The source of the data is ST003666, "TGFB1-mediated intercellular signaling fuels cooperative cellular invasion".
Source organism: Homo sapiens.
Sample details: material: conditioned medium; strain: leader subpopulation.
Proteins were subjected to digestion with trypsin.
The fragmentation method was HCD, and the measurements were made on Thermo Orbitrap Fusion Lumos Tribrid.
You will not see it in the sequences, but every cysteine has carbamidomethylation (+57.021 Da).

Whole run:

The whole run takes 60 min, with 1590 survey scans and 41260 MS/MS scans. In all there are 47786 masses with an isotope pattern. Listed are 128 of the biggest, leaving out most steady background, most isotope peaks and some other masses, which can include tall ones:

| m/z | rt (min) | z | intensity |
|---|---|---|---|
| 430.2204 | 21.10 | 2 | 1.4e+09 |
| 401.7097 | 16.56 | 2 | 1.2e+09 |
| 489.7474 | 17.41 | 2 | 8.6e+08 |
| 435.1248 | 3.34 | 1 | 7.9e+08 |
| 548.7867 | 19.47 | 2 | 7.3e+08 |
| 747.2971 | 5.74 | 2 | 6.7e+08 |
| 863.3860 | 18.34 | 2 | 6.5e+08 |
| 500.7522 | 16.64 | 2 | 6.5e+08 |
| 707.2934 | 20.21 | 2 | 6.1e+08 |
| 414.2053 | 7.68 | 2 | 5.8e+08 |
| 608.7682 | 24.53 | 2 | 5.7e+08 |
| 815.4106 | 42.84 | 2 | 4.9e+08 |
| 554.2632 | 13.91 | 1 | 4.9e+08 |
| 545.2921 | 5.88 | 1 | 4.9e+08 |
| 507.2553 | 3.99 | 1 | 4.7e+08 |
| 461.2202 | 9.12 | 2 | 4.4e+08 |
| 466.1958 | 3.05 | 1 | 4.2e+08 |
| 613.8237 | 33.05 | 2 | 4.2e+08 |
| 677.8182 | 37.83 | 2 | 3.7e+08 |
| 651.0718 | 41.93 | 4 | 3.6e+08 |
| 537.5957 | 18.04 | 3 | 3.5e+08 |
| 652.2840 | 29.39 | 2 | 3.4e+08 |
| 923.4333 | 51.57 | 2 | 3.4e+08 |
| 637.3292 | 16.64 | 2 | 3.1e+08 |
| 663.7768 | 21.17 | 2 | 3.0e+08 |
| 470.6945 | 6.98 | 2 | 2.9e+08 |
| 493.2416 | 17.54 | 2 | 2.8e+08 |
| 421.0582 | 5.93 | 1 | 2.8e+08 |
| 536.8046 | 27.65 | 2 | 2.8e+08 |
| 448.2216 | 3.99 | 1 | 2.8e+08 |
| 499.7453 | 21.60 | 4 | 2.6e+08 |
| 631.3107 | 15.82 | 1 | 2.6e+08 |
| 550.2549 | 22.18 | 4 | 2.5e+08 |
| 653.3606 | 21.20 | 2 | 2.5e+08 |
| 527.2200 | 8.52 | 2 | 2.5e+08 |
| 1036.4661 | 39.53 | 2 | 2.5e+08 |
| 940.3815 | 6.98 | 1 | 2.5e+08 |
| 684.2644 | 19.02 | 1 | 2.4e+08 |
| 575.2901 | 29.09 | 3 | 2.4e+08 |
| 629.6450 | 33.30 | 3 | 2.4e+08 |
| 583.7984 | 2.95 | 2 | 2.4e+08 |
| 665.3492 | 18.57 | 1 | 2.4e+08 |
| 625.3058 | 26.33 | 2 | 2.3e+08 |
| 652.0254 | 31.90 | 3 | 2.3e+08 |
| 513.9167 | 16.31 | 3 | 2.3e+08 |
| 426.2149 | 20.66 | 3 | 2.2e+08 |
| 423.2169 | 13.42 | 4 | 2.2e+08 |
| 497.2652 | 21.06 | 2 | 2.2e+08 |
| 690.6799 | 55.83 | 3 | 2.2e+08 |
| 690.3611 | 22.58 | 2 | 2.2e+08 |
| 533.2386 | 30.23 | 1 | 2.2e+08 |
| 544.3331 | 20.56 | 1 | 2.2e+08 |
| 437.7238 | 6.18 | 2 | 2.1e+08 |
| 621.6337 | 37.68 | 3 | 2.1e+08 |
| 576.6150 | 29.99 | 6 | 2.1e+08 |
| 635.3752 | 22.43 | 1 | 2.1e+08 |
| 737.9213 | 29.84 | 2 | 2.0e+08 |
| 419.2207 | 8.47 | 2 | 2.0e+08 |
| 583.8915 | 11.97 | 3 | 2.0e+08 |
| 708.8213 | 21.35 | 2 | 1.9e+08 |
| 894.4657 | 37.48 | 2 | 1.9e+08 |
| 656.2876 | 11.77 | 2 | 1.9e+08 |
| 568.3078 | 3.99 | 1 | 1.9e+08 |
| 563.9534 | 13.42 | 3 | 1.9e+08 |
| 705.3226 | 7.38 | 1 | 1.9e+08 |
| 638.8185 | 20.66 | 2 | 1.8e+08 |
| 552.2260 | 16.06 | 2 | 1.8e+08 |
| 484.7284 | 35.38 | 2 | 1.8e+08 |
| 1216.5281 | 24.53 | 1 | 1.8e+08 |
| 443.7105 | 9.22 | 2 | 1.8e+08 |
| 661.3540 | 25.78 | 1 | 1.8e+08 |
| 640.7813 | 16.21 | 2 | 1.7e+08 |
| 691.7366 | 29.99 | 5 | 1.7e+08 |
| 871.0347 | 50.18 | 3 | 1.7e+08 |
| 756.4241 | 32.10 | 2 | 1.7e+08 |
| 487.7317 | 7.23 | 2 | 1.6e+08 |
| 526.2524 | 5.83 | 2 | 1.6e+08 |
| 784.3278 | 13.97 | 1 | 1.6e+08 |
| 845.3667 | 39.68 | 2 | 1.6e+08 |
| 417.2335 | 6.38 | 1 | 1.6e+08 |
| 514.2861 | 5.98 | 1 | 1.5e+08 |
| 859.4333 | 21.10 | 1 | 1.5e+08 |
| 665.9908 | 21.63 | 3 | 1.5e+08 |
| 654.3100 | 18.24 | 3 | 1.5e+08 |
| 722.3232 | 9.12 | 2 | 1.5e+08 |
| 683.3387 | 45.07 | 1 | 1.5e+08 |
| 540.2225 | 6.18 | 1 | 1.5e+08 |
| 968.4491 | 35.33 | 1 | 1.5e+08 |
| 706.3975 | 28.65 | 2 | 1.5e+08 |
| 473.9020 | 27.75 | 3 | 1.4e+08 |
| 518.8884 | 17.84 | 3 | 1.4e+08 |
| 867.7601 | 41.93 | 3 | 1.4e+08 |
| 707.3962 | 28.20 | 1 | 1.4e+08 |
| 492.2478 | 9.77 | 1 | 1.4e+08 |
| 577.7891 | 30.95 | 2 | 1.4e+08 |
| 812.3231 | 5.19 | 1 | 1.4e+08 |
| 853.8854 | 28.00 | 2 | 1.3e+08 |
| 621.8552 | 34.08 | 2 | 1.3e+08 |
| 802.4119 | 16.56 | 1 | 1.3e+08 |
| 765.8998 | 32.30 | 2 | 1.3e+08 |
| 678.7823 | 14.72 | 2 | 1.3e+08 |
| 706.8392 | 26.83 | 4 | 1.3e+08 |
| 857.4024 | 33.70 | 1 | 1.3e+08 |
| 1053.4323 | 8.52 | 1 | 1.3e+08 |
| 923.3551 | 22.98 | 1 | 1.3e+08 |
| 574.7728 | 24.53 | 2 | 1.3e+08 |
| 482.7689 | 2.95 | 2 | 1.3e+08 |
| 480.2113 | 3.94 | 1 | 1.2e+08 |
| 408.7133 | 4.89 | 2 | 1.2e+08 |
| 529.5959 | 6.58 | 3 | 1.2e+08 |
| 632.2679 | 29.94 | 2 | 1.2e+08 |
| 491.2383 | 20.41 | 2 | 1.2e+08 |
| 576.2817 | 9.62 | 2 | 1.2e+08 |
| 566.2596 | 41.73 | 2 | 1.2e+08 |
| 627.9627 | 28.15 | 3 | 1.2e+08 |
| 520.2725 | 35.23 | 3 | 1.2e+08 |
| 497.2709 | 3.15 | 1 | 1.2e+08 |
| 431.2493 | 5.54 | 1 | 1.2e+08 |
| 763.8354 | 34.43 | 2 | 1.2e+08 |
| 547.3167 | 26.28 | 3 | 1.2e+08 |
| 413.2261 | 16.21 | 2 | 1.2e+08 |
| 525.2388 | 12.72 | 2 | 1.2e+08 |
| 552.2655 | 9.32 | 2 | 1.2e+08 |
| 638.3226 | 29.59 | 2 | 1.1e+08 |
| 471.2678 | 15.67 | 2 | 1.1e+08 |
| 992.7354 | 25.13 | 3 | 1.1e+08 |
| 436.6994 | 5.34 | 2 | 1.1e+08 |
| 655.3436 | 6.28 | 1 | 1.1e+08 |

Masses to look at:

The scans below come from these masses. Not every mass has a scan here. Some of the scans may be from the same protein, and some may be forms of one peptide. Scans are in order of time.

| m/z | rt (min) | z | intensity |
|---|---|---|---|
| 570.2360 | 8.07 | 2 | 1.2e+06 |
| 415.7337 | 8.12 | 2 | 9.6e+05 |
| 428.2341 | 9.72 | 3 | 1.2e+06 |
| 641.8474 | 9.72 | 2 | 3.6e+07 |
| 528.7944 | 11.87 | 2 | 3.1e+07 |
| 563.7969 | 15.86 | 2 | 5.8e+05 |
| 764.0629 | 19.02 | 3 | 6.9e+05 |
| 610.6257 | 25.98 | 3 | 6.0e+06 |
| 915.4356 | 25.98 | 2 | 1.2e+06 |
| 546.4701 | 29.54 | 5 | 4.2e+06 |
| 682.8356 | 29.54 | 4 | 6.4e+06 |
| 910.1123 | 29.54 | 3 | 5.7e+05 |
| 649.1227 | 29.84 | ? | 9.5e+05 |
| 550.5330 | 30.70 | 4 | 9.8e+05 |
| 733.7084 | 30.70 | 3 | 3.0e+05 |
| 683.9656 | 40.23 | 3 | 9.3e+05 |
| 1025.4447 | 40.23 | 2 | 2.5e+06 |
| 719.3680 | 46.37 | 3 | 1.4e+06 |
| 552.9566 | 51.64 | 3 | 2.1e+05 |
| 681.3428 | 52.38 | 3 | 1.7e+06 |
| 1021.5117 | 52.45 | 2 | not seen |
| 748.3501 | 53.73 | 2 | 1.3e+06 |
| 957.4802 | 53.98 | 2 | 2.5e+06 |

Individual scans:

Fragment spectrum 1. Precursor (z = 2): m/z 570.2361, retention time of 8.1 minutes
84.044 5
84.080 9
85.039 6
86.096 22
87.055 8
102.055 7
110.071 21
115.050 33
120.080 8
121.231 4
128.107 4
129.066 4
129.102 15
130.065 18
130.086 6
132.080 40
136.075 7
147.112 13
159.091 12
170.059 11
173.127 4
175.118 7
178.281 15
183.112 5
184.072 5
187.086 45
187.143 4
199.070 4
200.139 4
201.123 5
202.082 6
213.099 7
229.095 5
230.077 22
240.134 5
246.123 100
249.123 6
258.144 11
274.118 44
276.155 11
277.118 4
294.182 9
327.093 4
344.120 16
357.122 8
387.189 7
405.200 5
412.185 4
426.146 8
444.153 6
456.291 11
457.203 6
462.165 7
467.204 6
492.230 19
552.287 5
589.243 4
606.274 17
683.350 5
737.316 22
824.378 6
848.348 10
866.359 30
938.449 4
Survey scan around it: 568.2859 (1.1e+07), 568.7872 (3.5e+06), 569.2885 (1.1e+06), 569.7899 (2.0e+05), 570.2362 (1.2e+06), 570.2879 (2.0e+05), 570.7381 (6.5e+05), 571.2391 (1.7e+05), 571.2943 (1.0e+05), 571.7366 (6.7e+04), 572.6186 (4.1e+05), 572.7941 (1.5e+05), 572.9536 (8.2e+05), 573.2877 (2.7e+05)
Likeliest peptide: SWEMNSEEK (confidence 99%)
Source protein: Peptidyl-prolyl cis-trans isomerase FKBP4 (FKBP4, Q02790)
Matched peaks: 246.12 (a(2)), 274.12 (b(2)), 866.36 (y(7)), 737.32 (y(6)), 492.23 (y(4)), 606.27 (y(5)), 129.10 (y(1)-18), 147.11 (y(1)), 159.09 (Imm-W), 258.14 (y(2)-18), 276.16 (y(2)), 848.35 (y(7)-18), 84.08 (Imm-K-17), 87.06 (Imm-N), 387.19 (y(3)-18), 102.06 (Imm-E), 462.17 (internal EMNS), 130.09 (y(1)-17), 84.04 (Imm-E-18), 405.20 (y(3)), 589.24 (y(5)-17)

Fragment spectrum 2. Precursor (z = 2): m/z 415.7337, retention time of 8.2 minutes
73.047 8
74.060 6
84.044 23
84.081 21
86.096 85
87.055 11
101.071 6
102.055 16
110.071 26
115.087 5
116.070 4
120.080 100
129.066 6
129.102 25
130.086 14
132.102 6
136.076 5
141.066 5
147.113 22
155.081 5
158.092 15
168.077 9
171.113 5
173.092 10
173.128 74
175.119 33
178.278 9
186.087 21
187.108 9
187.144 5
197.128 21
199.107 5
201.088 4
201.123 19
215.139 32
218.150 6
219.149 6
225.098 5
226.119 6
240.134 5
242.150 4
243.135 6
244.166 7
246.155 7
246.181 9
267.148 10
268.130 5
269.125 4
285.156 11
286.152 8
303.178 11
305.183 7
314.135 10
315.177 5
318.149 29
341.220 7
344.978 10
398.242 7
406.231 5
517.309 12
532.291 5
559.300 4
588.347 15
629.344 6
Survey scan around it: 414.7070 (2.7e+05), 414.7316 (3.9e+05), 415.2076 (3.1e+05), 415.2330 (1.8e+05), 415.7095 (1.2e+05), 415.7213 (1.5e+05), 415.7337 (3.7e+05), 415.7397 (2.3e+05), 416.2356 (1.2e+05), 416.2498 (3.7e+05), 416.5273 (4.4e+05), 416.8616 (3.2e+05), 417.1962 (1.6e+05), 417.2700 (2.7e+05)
Likeliest peptide: SLAPTDVK (confidence 45%)
Source protein: Ataxin-2-like protein (ATXN2L, Q8WWM7), if the peptide is right
Matched peaks: 86.10 (Imm-L/I), 173.13 (a(2)), 129.10 (y(1)-18), 147.11 (y(1)), 84.08 (Imm-K-17), 201.12 (b(2)), 130.09 (y(1)-17), 314.14 (internal PTD), 246.18 (y(2)), 244.17 (a(3)), 74.06 (Imm-T), 559.30 (y(5))

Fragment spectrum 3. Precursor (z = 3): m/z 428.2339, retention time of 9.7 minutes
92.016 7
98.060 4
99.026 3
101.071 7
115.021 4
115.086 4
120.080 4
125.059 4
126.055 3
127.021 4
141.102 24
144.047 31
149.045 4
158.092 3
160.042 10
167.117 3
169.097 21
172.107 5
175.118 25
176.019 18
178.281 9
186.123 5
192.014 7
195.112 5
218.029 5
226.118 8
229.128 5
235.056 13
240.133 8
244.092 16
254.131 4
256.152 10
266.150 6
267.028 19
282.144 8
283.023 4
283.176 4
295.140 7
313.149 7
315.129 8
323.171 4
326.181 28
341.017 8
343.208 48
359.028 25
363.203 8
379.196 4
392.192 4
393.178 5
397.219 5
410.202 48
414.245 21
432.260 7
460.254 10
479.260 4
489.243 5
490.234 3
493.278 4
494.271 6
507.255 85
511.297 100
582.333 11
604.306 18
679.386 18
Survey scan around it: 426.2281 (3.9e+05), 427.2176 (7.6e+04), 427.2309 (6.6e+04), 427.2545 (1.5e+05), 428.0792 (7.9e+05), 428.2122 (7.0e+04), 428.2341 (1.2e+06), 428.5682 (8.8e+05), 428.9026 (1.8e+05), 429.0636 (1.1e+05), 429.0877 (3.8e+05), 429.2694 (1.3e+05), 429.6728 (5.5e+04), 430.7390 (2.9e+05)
Likeliest peptide: SPQPPPPAPAPAR (confidence 99%)
Source protein: Neurosecretory protein VGF (VGF, O15240)
Matched peaks: 511.30 (y(5)), 507.26 (b(5)), 410.20 (b(4)), 343.21 (y(3)), 326.18 (y(3)-17), 175.12 (y(1)), 141.10 (internal PA-28), 169.10 (internal PA), 414.25 (y(4)), 679.39 (y(7)), 604.31 (b(6)), 582.33 (y(6)), 460.25 (internal PPPPA), 256.15 (y(5)^2), 240.13 (internal APA), 363.20 (internal PPPA), 226.12 (internal PQ), 295.14 (b(3)-18), 101.07 (Imm-Q), 313.15 (b(3)), 266.15 (internal PPA), 494.27 (y(5)-17), 397.22 (y(4)-17), 393.18 (b(4)-17), 229.13 (y(2)-17), 172.11 (y(3)^2), 195.11 (internal PP), 489.24 (b(5)-18), 323.17 (internal PQP), 479.26 (a(5)), 392.19 (b(4)-18), 158.09 (y(1)-17), 167.12 (internal PP-28)

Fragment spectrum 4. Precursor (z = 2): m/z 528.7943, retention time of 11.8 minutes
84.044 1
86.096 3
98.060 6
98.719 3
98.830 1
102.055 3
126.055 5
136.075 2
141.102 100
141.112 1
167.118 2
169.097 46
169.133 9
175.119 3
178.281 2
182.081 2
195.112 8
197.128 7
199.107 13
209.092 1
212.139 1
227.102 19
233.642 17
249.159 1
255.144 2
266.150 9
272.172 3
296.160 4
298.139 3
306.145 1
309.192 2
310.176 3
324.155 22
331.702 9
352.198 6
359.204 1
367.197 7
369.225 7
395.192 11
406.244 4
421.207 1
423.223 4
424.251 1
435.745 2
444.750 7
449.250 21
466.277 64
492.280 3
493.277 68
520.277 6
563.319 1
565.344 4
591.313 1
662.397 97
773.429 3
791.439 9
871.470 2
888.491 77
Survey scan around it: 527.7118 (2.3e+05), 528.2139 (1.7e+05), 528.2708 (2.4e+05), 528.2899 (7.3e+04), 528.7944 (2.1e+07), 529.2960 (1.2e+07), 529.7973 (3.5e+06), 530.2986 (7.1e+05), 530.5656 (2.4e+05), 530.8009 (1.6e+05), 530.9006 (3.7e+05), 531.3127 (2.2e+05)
Likeliest peptide: APPEPVPPPR (confidence 99%)
Source protein: Neurosecretory protein VGF (VGF, O15240)
Matched peaks: 141.10 (a(2)), 662.40 (y(6)), 888.49 (y(8)), 493.28 (y(9)^2), 466.28 (y(4)), 169.10 (b(2)), 324.16 (internal PPE), 449.25 (y(4)-17), 227.10 (internal PE), 199.11 (internal PE-28), 395.19 (b(4)), 169.13 (internal PV-28), 331.70 (y(6)^2), 266.15 (b(3)), 791.44 (y(7)), 195.11 (internal PP), 444.75 (y(8)^2), 197.13 (internal PV), 369.23 (y(3)), 367.20 (a(4)), 520.28 (p-17^2), 352.20 (y(3)-17), 565.34 (y(5)), 423.22 (internal PEPV), 272.17 (y(2)), 175.12 (y(1)), 773.43 (y(7)-18), 102.06 (Imm-E), 255.14 (y(2)-17), 167.12 (internal PP-28), 435.75 (y(8)-18^2), 871.47 (y(8)-17), 209.09 (internal PE-18), 591.31 (b(6)), 306.15 (internal PPE-18), 84.04 (Imm-E-18), 421.21 (internal PPEP), 563.32 (a(6))

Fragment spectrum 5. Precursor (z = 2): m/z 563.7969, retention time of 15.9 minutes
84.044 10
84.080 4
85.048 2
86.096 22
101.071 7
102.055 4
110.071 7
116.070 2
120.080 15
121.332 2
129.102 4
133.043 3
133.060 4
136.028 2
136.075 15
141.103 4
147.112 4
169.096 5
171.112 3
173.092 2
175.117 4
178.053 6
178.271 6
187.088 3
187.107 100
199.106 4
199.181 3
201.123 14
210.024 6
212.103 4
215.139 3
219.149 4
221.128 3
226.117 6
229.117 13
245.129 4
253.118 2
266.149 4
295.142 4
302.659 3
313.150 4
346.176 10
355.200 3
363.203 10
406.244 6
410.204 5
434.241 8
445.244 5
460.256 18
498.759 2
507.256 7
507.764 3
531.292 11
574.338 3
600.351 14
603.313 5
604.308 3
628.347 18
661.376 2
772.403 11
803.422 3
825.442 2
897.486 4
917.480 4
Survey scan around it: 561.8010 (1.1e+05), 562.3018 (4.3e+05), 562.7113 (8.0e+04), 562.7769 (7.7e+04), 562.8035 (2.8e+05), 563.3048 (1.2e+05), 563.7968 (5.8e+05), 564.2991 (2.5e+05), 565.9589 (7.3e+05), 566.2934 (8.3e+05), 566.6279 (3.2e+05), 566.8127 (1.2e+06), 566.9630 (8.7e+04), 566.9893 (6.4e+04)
Against scan 3, this peptide measures about 156.10 Da lighter. Recurring here: scan 3's b(3), b(4), b(5) and b(6). Shifted by that mass: scan 3's y(3) to 187.11 (y(2) here), y(5) to 355.20 (y(4) here).
Likeliest peptide: SPQPPPPAPAPA (confidence 99%)
Source protein: Neurosecretory protein VGF (VGF, O15240)
Matched peaks: 187.11 (y(2)), 460.26 (internal PPPPA), 772.40 (b(8)), 531.29 (internal PPPAPA), 363.20 (internal PPPA), 84.04 (Imm-Q-17), 434.24 (internal PPAPA), 507.26 (b(5)), 101.07 (Imm-Q), 169.10 (y(2)-18), 410.20 (b(4)), 266.15 (internal PPA), 313.15 (b(3)), 295.14 (b(3)-18), 604.31 (b(6)), 355.20 (y(4)), 85.05 (Imm-Q-17 M+1)

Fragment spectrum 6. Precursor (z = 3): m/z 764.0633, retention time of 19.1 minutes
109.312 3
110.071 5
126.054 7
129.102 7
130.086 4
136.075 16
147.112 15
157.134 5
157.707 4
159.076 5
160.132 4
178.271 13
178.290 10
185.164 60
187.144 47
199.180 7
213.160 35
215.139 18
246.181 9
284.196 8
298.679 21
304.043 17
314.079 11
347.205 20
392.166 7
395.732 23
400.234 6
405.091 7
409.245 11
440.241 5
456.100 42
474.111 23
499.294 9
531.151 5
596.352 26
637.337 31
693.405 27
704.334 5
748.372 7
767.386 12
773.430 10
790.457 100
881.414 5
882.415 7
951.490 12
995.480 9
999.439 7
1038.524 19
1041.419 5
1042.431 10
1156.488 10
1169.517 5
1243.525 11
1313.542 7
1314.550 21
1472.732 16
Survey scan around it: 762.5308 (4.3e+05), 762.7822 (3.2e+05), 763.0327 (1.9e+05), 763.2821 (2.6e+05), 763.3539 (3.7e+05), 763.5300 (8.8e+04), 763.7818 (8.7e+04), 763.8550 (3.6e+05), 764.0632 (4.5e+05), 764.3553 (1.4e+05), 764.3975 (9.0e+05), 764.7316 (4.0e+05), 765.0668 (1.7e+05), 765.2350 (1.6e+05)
Likeliest peptide: TLSSPSNRPSGETSVPPPPAVGR (confidence 90%)
Source protein: Ataxin-2-like protein (ATXN2L, Q8WWM7)
Matched peaks: 790.46 (y(8)), 187.14 (a(2)), 693.41 (y(7)), 596.35 (y(6)), 395.73 (y(8)^2), 298.68 (y(6)^2), 347.21 (y(7)^2), 1038.52 (y(21)^2), 215.14 (b(2)), 951.49 (y(19)^2), 773.43 (y(8)-17), 499.29 (y(5))

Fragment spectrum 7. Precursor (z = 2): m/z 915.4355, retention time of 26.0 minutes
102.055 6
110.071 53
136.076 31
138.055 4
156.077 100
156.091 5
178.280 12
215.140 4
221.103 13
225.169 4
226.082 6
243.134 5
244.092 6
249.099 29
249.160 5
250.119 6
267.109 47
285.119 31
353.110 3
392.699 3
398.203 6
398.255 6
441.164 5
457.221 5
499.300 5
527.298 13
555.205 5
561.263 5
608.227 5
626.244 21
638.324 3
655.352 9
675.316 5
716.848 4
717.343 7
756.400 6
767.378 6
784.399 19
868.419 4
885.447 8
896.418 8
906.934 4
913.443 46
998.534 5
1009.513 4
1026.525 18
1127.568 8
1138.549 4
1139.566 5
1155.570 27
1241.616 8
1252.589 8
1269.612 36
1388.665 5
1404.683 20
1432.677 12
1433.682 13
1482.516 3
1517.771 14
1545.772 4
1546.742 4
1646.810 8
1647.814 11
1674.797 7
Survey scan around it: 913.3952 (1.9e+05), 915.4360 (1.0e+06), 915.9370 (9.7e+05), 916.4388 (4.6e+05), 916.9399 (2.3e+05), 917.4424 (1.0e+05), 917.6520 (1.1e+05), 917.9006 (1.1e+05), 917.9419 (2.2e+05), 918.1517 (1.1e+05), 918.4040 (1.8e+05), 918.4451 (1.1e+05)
Likeliest peptide: RLQEQEELENYIEH (confidence 99%)
Source protein: Neurosecretory protein VGF (VGF, O15240)
Matched peaks: 156.08 (y(1)), 110.07 (Imm-H), 267.11 (y(2)-18), 913.44 (b(7)), 1269.61 (b(10)), 136.08 (Imm-Y), 285.12 (y(2)), 1155.57 (b(9)), 1404.68 (a(11)), 784.40 (b(6)), 1026.53 (b(8)), 1517.77 (a(12)), 527.30 (b(4)), 1433.68 (b(11) M+1), 1432.68 (b(11)), 1647.81 (a(13) M+1), 655.35 (b(5)), 885.45 (a(7)), 1646.81 (a(13)), 1127.57 (a(9)), 896.42 (b(7)-17), 1241.62 (a(10)), 1252.59 (b(10)-17), 1674.80 (b(13)), 717.34 (b(11)^2 M+1), 756.40 (a(6)), 102.06 (Imm-E), 226.08 (internal EN-18), 398.26 (b(3)), 398.20 (y(3)), 767.38 (b(6)-17), 244.09 (internal EN), 675.32 (y(5)), 243.13 (internal EL), 457.22 (b(7)^2), 561.26 (y(4)), 998.53 (a(8)), 499.30 (a(4)), 215.14 (internal EL-28), 906.93 (p-17^2), 716.85 (b(11)^2), 1545.77 (b(12)), 1009.51 (b(8)-17), 1138.55 (b(9)-17), 638.32 (b(5)-17)

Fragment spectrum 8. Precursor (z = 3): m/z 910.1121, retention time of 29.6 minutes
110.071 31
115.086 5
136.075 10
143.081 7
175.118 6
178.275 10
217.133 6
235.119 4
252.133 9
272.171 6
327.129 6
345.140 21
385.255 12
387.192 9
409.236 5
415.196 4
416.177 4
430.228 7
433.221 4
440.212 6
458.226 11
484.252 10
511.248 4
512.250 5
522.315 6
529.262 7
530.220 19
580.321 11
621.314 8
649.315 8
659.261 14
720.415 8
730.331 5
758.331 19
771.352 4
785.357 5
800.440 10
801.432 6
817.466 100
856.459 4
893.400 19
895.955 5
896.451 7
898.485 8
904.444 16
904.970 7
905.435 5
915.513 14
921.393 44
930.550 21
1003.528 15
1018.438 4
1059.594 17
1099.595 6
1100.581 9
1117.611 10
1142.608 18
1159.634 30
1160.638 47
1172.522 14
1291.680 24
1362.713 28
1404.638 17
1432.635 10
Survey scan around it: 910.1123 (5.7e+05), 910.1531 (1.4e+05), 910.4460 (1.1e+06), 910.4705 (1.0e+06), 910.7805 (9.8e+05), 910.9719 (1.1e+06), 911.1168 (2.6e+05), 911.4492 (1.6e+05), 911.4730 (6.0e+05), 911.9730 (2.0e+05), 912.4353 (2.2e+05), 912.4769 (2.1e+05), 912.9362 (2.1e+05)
Likeliest peptide: REEDEVYPPGPYHPFPNYIRPR (confidence 99%)
Source protein: Neurosecretory protein VGF (VGF, O15240)
Matched peaks: 921.39 (b(7)), 110.07 (Imm-H), 1159.63 (y(9)), 893.40 (a(7)), 758.33 (b(6)), 530.22 (b(4)), 1142.61 (y(9)-17), 1404.64 (a(12)), 904.44 (p-17^3), 659.26 (b(5)), 1172.52 (b(10)), 915.51 (y(7)), 580.32 (y(9)^2), 1432.64 (b(12)), 136.08 (Imm-Y), 252.13 (internal PPG), 898.49 (y(7)-17), 896.45 (y(15)-17^2 M+1), 175.12 (y(1)), 272.17 (y(2)), 801.43 (y(6)-17), 730.33 (a(6)), 512.25 (internal PPGPY), 895.96 (y(15)-17^2), 785.36 (b(13)^2), 415.20 (b(3)), 1018.44 (b(8))

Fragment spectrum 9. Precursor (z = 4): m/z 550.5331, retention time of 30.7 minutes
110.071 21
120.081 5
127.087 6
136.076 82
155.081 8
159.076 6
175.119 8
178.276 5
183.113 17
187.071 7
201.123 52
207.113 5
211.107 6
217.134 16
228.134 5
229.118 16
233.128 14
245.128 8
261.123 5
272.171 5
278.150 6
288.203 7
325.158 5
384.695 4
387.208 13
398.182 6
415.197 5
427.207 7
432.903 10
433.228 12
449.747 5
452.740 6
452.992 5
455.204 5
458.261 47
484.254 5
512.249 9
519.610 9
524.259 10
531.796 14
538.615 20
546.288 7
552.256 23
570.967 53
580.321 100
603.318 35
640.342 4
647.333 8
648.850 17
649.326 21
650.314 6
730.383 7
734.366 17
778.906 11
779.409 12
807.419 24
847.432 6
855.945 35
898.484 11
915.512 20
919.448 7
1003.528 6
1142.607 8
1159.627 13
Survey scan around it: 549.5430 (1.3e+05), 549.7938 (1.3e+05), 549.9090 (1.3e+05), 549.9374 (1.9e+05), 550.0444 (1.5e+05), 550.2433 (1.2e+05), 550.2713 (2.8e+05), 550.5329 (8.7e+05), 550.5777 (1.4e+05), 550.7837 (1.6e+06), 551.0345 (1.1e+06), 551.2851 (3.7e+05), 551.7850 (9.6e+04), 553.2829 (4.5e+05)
Compared with scan 8, this peptide measures about 529.21 Da lighter. The peaks in common include scan 8's y(1), y(2), y(7), y(9) and y(9)^2. Shifted by that mass: that scan's b(6) to 229.12 (b(2) here).
Likeliest peptide: EVYPPGPYHPFPNYIRPR (confidence 99%)
Source protein: Neurosecretory protein VGF (VGF, O15240)
Matched peaks: 580.32 (y(9)^2), 136.08 (Imm-Y), 570.97 (y(14)^3), 201.12 (a(2)), 458.26 (y(7)^2), 855.95 (y(14)^2), 603.32 (y(15)^3), 807.42 (y(13)^2), 552.26 (internal PGPYH), 110.07 (Imm-H), 915.51 (y(7)), 538.62 (y(13)^3), 648.85 (y(10)^2), 229.12 (b(2)), 217.13 (internal PF-28), 531.80 (y(8)^2), 233.13 (internal YP-28), 1159.63 (y(9)), 779.41 (y(12)^2 M+1), 778.91 (y(12)^2), 898.48 (y(7)-17), 432.90 (y(10)^3), 519.61 (y(12)^3), 512.25 (internal PPGPY), 1142.61 (y(9)-17), 245.13 (internal PF), 155.08 (internal PG), 175.12 (y(1)), 730.38 (y(11)^2), 847.43 (y(14)-17^2), 211.11 (b(2)-18), 452.74 (y(15)^4), 398.18 (internal PYH), 127.09 (internal PG-28), 455.20 (internal GPYH), 452.99 (y(15)^4 M+1), 120.08 (Imm-F), 415.20 (internal YPPG), 261.12 (internal YP), 272.17 (y(2)), 449.75 (y(7)-17^2), 640.34 (y(10)-17^2)

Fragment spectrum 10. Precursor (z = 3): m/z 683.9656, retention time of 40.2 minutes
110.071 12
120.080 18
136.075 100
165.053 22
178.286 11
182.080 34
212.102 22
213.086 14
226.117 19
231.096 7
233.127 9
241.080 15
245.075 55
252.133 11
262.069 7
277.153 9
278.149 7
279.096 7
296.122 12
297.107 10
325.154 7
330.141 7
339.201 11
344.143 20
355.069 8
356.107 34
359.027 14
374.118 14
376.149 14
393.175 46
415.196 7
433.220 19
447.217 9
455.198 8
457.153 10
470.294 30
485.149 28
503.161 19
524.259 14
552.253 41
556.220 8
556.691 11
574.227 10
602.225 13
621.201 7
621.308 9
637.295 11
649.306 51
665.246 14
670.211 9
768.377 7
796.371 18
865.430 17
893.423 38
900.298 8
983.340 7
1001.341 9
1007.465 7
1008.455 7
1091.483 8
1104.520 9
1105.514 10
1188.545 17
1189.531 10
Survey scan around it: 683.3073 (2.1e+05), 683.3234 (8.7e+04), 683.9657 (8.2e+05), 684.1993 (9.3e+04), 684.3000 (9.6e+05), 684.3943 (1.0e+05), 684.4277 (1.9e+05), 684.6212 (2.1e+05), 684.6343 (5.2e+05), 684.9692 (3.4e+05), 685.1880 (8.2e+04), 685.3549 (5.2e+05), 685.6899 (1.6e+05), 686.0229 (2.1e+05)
Likeliest peptide: EEDEVYPPGPYHPFPNY (confidence 99%)
Source protein: Neurosecretory protein VGF (VGF, O15240)
Matched peaks: 136.08 (Imm-Y), 649.31 (internal PPGPYH), 393.18 (y(3)), 552.25 (internal PGPYH), 356.11 (b(3)-18), 182.08 (y(1)), 485.15 (b(4)-18), 344.14 (internal DEV), 503.16 (b(4)), 120.08 (Imm-F), 1188.55 (y(10)), 241.08 (b(2)-18), 374.12 (b(3)), 376.15 (y(3)-17), 602.23 (b(5)), 296.12 (y(2)), 110.07 (Imm-H), 637.30 (y(5)), 252.13 (internal PPG), 1091.48 (y(9)), 279.10 (y(2)-17), 231.10 (a(2)), 415.20 (internal YPPG)

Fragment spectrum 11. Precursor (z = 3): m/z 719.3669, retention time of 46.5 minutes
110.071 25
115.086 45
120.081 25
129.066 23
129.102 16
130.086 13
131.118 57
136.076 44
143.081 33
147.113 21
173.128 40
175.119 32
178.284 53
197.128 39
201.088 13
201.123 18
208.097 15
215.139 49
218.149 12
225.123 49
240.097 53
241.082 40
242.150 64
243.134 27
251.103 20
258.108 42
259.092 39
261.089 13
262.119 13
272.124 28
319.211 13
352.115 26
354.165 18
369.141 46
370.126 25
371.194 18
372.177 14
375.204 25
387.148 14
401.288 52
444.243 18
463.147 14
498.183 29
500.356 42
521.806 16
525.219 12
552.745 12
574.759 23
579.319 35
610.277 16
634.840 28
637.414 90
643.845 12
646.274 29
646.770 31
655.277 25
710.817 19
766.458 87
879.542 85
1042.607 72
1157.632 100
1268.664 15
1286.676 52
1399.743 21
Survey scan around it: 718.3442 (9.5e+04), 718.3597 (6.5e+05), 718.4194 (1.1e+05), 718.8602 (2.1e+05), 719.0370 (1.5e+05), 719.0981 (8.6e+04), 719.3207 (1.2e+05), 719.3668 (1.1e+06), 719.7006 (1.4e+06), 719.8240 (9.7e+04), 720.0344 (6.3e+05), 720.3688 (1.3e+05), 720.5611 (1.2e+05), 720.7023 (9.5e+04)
Likeliest peptide: LQEQEELEN[Deamidated]YIEHVLLR (confidence 99%)
Source protein: Neurosecretory protein VGF (VGF, O15240)
Matched peaks: 1157.63 (y(9)), 637.41 (y(5)), 766.46 (y(6)), 879.54 (y(7)), 1042.61 (y(8)), 242.15 (b(2)), 240.10 (internal QE-18), 1286.68 (y(10)), 401.29 (y(3)), 215.14 (internal EL-28), 225.12 (b(2)-17), 369.14 (internal EQE-18), 136.08 (Imm-Y), 258.11 (internal QE), 500.36 (y(4)), 241.08 (internal EE-18), 259.09 (internal EE), 579.32 (y(9)^2), 175.12 (y(1)), 634.84 (y(10)-18^2), 243.13 (internal EL), 110.07 (Imm-H), 371.19 (b(3)), 354.17 (b(3)-17), 521.81 (y(8)^2), 1268.66 (y(10)-18), 372.18 (internal EEL), 387.15 (internal EQE), 319.21 (y(5)^2), 643.85 (y(10)^2)

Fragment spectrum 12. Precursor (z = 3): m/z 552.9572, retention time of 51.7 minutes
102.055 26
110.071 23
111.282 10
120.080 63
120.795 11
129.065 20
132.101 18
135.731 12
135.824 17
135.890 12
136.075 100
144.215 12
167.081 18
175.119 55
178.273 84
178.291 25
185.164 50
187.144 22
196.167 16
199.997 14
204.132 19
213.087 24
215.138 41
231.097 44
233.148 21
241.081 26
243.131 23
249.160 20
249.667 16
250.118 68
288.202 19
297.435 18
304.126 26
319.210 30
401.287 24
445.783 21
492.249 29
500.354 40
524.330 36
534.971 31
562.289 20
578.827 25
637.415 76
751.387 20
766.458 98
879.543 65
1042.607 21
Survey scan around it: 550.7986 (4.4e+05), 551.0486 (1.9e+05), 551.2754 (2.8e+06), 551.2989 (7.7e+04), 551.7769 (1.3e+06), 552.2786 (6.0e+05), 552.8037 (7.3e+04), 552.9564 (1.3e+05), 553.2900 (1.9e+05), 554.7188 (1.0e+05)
Relative to scan 11, this peptide measures about 499.23 Da lighter. Recurring here: scan 11's y(1), y(3), y(4), y(5), y(5)^2, y(6), y(7) and y(8).
Likeliest peptide: EELENYIEHVLLR (confidence 99%)
Source protein: Neurosecretory protein VGF (VGF, O15240)
Matched peaks: 136.08 (Imm-Y), 766.46 (y(6)), 637.42 (y(5)), 879.54 (y(7)), 175.12 (y(1)), 231.10 (a(2)), 500.35 (y(4)), 319.21 (y(5)^2), 241.08 (b(2)-18), 102.06 (a(1)), 578.83 (y(9)^2), 401.29 (y(3)), 110.07 (Imm-H), 1042.61 (y(8)), 288.20 (y(2))

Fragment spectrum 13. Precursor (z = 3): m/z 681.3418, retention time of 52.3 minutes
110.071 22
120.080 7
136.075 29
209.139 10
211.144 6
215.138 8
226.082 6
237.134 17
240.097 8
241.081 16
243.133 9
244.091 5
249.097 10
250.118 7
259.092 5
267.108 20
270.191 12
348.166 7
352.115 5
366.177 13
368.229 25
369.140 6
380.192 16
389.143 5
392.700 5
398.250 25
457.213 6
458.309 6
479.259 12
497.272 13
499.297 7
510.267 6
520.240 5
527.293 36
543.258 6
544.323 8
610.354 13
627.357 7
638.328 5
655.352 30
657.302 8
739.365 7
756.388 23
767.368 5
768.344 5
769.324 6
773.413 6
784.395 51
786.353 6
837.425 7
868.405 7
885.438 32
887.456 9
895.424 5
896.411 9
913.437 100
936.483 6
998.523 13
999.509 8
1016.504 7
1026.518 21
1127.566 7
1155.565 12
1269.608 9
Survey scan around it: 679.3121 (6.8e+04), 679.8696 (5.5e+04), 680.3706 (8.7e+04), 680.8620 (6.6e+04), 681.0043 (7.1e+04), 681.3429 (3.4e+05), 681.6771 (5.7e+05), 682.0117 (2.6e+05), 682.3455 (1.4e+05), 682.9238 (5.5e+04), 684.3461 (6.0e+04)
Relative to scan 7, this peptide measures about 212.15 Da heavier. The peaks in common include that scan's b(3), b(4), b(5), b(6), b(7), b(8), b(9) and b(10). Moved by the same mass: scan 7's y(1) to 368.23 (y(3) here), y(2) to 497.27 (y(4) here), y(3) to 610.35 (y(5) here), y(4) to 773.41 (y(6) here), y(5) to 887.46 (y(7) here).
Likeliest peptide: RLQEQEELENYIEHVL (confidence 99%)
Source protein: Neurosecretory protein VGF (VGF, O15240)
Matched peaks: 913.44 (b(7)), 784.40 (b(6)), 527.29 (b(4)), 885.44 (a(7)), 655.35 (b(5)), 136.08 (Imm-Y), 398.25 (b(3)), 368.23 (y(3)), 110.07 (Imm-H), 1026.52 (b(8)), 267.11 (internal EH), 237.13 (internal HV), 380.19 (internal IEH), 241.08 (internal EE-18), 610.35 (y(5)), 366.18 (internal EHV), 998.52 (a(8)), 497.27 (y(4)), 1155.57 (b(9)), 270.19 (b(2)), 479.26 (y(4)-18), 209.14 (internal HV-28), 249.10 (internal EH-18), 896.41 (b(7)-17), 243.13 (internal EL), 1269.61 (b(10)), 887.46 (y(7)), 215.14 (internal EL-28), 499.30 (a(4)), 1127.57 (a(9)), 627.36 (a(5)), 1016.50 (y(8)), 348.17 (internal EHV-18), 773.41 (y(6)), 226.08 (internal EN-18), 510.27 (b(4)-17), 543.26 (internal YIEH), 638.33 (b(5)-17), 895.42 (b(7)-18), 520.24 (internal LENY), 259.09 (internal EE), 392.70 (b(6)^2), 767.37 (b(6)-17), 244.09 (internal EN)

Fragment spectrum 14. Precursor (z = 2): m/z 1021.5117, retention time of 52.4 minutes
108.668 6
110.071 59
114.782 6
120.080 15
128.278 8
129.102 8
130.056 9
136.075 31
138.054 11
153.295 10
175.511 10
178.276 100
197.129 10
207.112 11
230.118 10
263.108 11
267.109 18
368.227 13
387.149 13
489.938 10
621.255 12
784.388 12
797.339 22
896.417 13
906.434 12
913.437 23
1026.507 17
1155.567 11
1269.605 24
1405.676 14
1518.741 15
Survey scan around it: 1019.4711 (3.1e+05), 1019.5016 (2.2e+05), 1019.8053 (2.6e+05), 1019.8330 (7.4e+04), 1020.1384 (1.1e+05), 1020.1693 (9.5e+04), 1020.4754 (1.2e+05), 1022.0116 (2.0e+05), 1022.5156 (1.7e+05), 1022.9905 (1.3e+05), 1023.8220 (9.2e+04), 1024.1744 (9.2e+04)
The same neutral mass as scan 13, at another charge and at about the same time. The peaks in common include that scan's b(6), b(7), b(8), b(9), b(10) and y(3).
Likeliest peptide: RLQEQEELENYIEHVL (confidence 90%)
Source protein: Neurosecretory protein VGF (VGF, O15240)
Matched peaks: 110.07 (Imm-H), 136.08 (Imm-Y), 1269.61 (b(10)), 913.44 (b(7)), 1026.51 (b(8)), 368.23 (y(3)), 387.15 (internal EQE), 896.42 (b(7)-17), 784.39 (b(6)), 906.43 (b(14)^2), 1155.57 (b(9))

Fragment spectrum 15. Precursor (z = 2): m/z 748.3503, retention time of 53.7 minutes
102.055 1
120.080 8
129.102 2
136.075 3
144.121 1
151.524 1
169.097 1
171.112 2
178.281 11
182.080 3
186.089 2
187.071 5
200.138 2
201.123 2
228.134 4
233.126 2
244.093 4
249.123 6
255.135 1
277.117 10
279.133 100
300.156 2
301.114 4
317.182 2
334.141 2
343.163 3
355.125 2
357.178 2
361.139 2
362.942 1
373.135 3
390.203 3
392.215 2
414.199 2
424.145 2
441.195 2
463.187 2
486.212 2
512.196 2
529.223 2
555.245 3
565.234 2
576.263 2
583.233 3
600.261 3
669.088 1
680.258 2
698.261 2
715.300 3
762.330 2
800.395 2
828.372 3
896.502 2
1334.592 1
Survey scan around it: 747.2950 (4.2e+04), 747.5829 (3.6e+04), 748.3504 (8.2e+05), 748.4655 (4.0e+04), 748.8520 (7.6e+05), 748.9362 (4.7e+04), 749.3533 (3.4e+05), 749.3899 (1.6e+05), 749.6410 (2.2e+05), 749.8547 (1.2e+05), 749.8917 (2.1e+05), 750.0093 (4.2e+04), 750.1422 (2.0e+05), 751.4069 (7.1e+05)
Likeliest peptide: FEIGEGENLDLPY (confidence 99%)
Source protein: Peptidyl-prolyl cis-trans isomerase FKBP4 (FKBP4, Q02790)
Matched peaks: 279.13 (y(2)), 277.12 (b(2)), 120.08 (Imm-F), 249.12 (a(2)), 187.07 (internal GE), 301.11 (internal GEN), 244.09 (internal EN), 228.13 (internal NL), 373.14 (internal GEGE), 136.08 (Imm-Y), 343.16 (internal NLD), 390.20 (b(3)), 182.08 (y(1)), 300.16 (internal EIG), 171.11 (internal IG), 414.20 (internal GENL), 200.14 (internal NL-28), 762.33 (b(7)), 357.18 (internal ENL), 392.22 (y(3)), 576.26 (b(5)), 102.06 (Imm-E)

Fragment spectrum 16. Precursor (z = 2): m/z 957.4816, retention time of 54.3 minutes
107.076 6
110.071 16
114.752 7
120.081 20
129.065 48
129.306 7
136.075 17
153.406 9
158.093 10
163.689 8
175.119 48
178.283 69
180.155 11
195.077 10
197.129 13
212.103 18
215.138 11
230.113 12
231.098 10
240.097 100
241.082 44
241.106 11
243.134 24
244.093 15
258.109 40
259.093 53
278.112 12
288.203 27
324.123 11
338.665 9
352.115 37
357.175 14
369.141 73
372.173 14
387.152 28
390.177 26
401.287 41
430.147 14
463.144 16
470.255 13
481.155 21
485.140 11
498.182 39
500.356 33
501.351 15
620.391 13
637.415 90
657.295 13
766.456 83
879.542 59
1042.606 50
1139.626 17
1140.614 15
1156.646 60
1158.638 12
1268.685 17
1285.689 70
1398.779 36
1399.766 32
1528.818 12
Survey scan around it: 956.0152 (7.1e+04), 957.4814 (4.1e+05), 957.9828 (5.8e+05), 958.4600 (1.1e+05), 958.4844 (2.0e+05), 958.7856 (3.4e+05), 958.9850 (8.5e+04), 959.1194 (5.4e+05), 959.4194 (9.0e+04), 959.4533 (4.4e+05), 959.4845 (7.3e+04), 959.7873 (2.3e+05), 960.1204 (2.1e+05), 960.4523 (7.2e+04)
Against scan 12, the neutral mass is about 257.10 Da heavier. Shared peaks include scan 12's y(1), y(2), y(3), y(4), y(5), y(6), y(7) and y(8).
Likeliest peptide: EQEELENYIEHVLLR (confidence 99%)
Source protein: Neurosecretory protein VGF (VGF, O15240)
Matched peaks: 240.10 (b(2)-18), 637.42 (y(5)), 766.46 (y(6)), 369.14 (b(3)-18), 1285.69 (y(10)), 1156.65 (y(9)), 879.54 (y(7)), 259.09 (internal EE), 1042.61 (y(8)), 175.12 (y(1)), 241.08 (b(2)-17), 401.29 (y(3)), 258.11 (b(2)), 498.18 (b(4)-18), 1398.78 (y(11)), 500.36 (y(4)), 387.15 (b(3)), 288.20 (y(2)), 243.13 (internal EL), 136.08 (Imm-Y), 1139.63 (y(9)-17), 110.07 (Imm-H), 244.09 (internal EN), 357.18 (internal LEN), 620.39 (y(5)-17), 278.11 (internal NY), 230.11 (a(2)), 215.14 (internal EL-28), 231.10 (internal EE-28), 158.09 (y(1)-17)

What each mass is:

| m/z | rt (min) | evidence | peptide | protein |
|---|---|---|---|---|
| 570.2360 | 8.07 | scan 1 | SWEMNSEEK | FKBP4 |
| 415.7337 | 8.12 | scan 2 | SLAPTDVK (only a guess) | ATXN2L, if the peptide is right |
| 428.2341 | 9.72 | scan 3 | SPQPPPPAPAPAR | VGF |
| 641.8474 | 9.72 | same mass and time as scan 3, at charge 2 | SPQPPPPAPAPAR | VGF |
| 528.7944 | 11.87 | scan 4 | APPEPVPPPR | VGF |
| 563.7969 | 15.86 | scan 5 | SPQPPPPAPAPA | VGF |
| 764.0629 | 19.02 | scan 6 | TLSSPSNRPSGETSVPPPPAVGR | ATXN2L |
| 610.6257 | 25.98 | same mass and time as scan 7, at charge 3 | RLQEQEELENYIEH | VGF |
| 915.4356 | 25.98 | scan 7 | RLQEQEELENYIEH | VGF |
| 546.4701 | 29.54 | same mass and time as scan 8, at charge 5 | REEDEVYPPGPYHPFPNYIRPR | VGF |
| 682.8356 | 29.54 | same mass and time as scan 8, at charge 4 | REEDEVYPPGPYHPFPNYIRPR | VGF |
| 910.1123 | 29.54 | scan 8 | REEDEVYPPGPYHPFPNYIRPR | VGF |
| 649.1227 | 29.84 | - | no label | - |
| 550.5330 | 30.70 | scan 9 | EVYPPGPYHPFPNYIRPR | VGF |
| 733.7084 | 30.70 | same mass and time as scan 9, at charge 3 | EVYPPGPYHPFPNYIRPR | VGF |
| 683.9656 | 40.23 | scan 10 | EEDEVYPPGPYHPFPNY | VGF |
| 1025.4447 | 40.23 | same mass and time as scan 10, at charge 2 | EEDEVYPPGPYHPFPNY | VGF |
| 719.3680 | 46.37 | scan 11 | LQEQEELEN[Deamidated]YIEHVLLR | VGF |
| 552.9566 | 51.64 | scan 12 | EELENYIEHVLLR | VGF |
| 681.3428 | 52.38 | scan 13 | RLQEQEELENYIEHVL | VGF |
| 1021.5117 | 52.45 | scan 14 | RLQEQEELENYIEHVL | VGF |
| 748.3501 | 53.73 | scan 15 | FEIGEGENLDLPY | FKBP4 |
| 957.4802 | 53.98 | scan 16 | EQEELENYIEHVLLR | VGF |

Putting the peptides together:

- Scans 1 and 15: 2 peptides of Peptidyl-prolyl cis-trans isomerase FKBP4 (FKBP4, Q02790). These scans cover residues 190-202 and 258-266 of its 459 residues.
- Scans 3, 4, 5, 7, 8, 9, 10, 11, 12, 13, 14 and 16: 11 peptides of Neurosecretory protein VGF (VGF, O15240). These scans cover residues 486-495, 505-517, 532-553 and 596-613 of its 615 residues.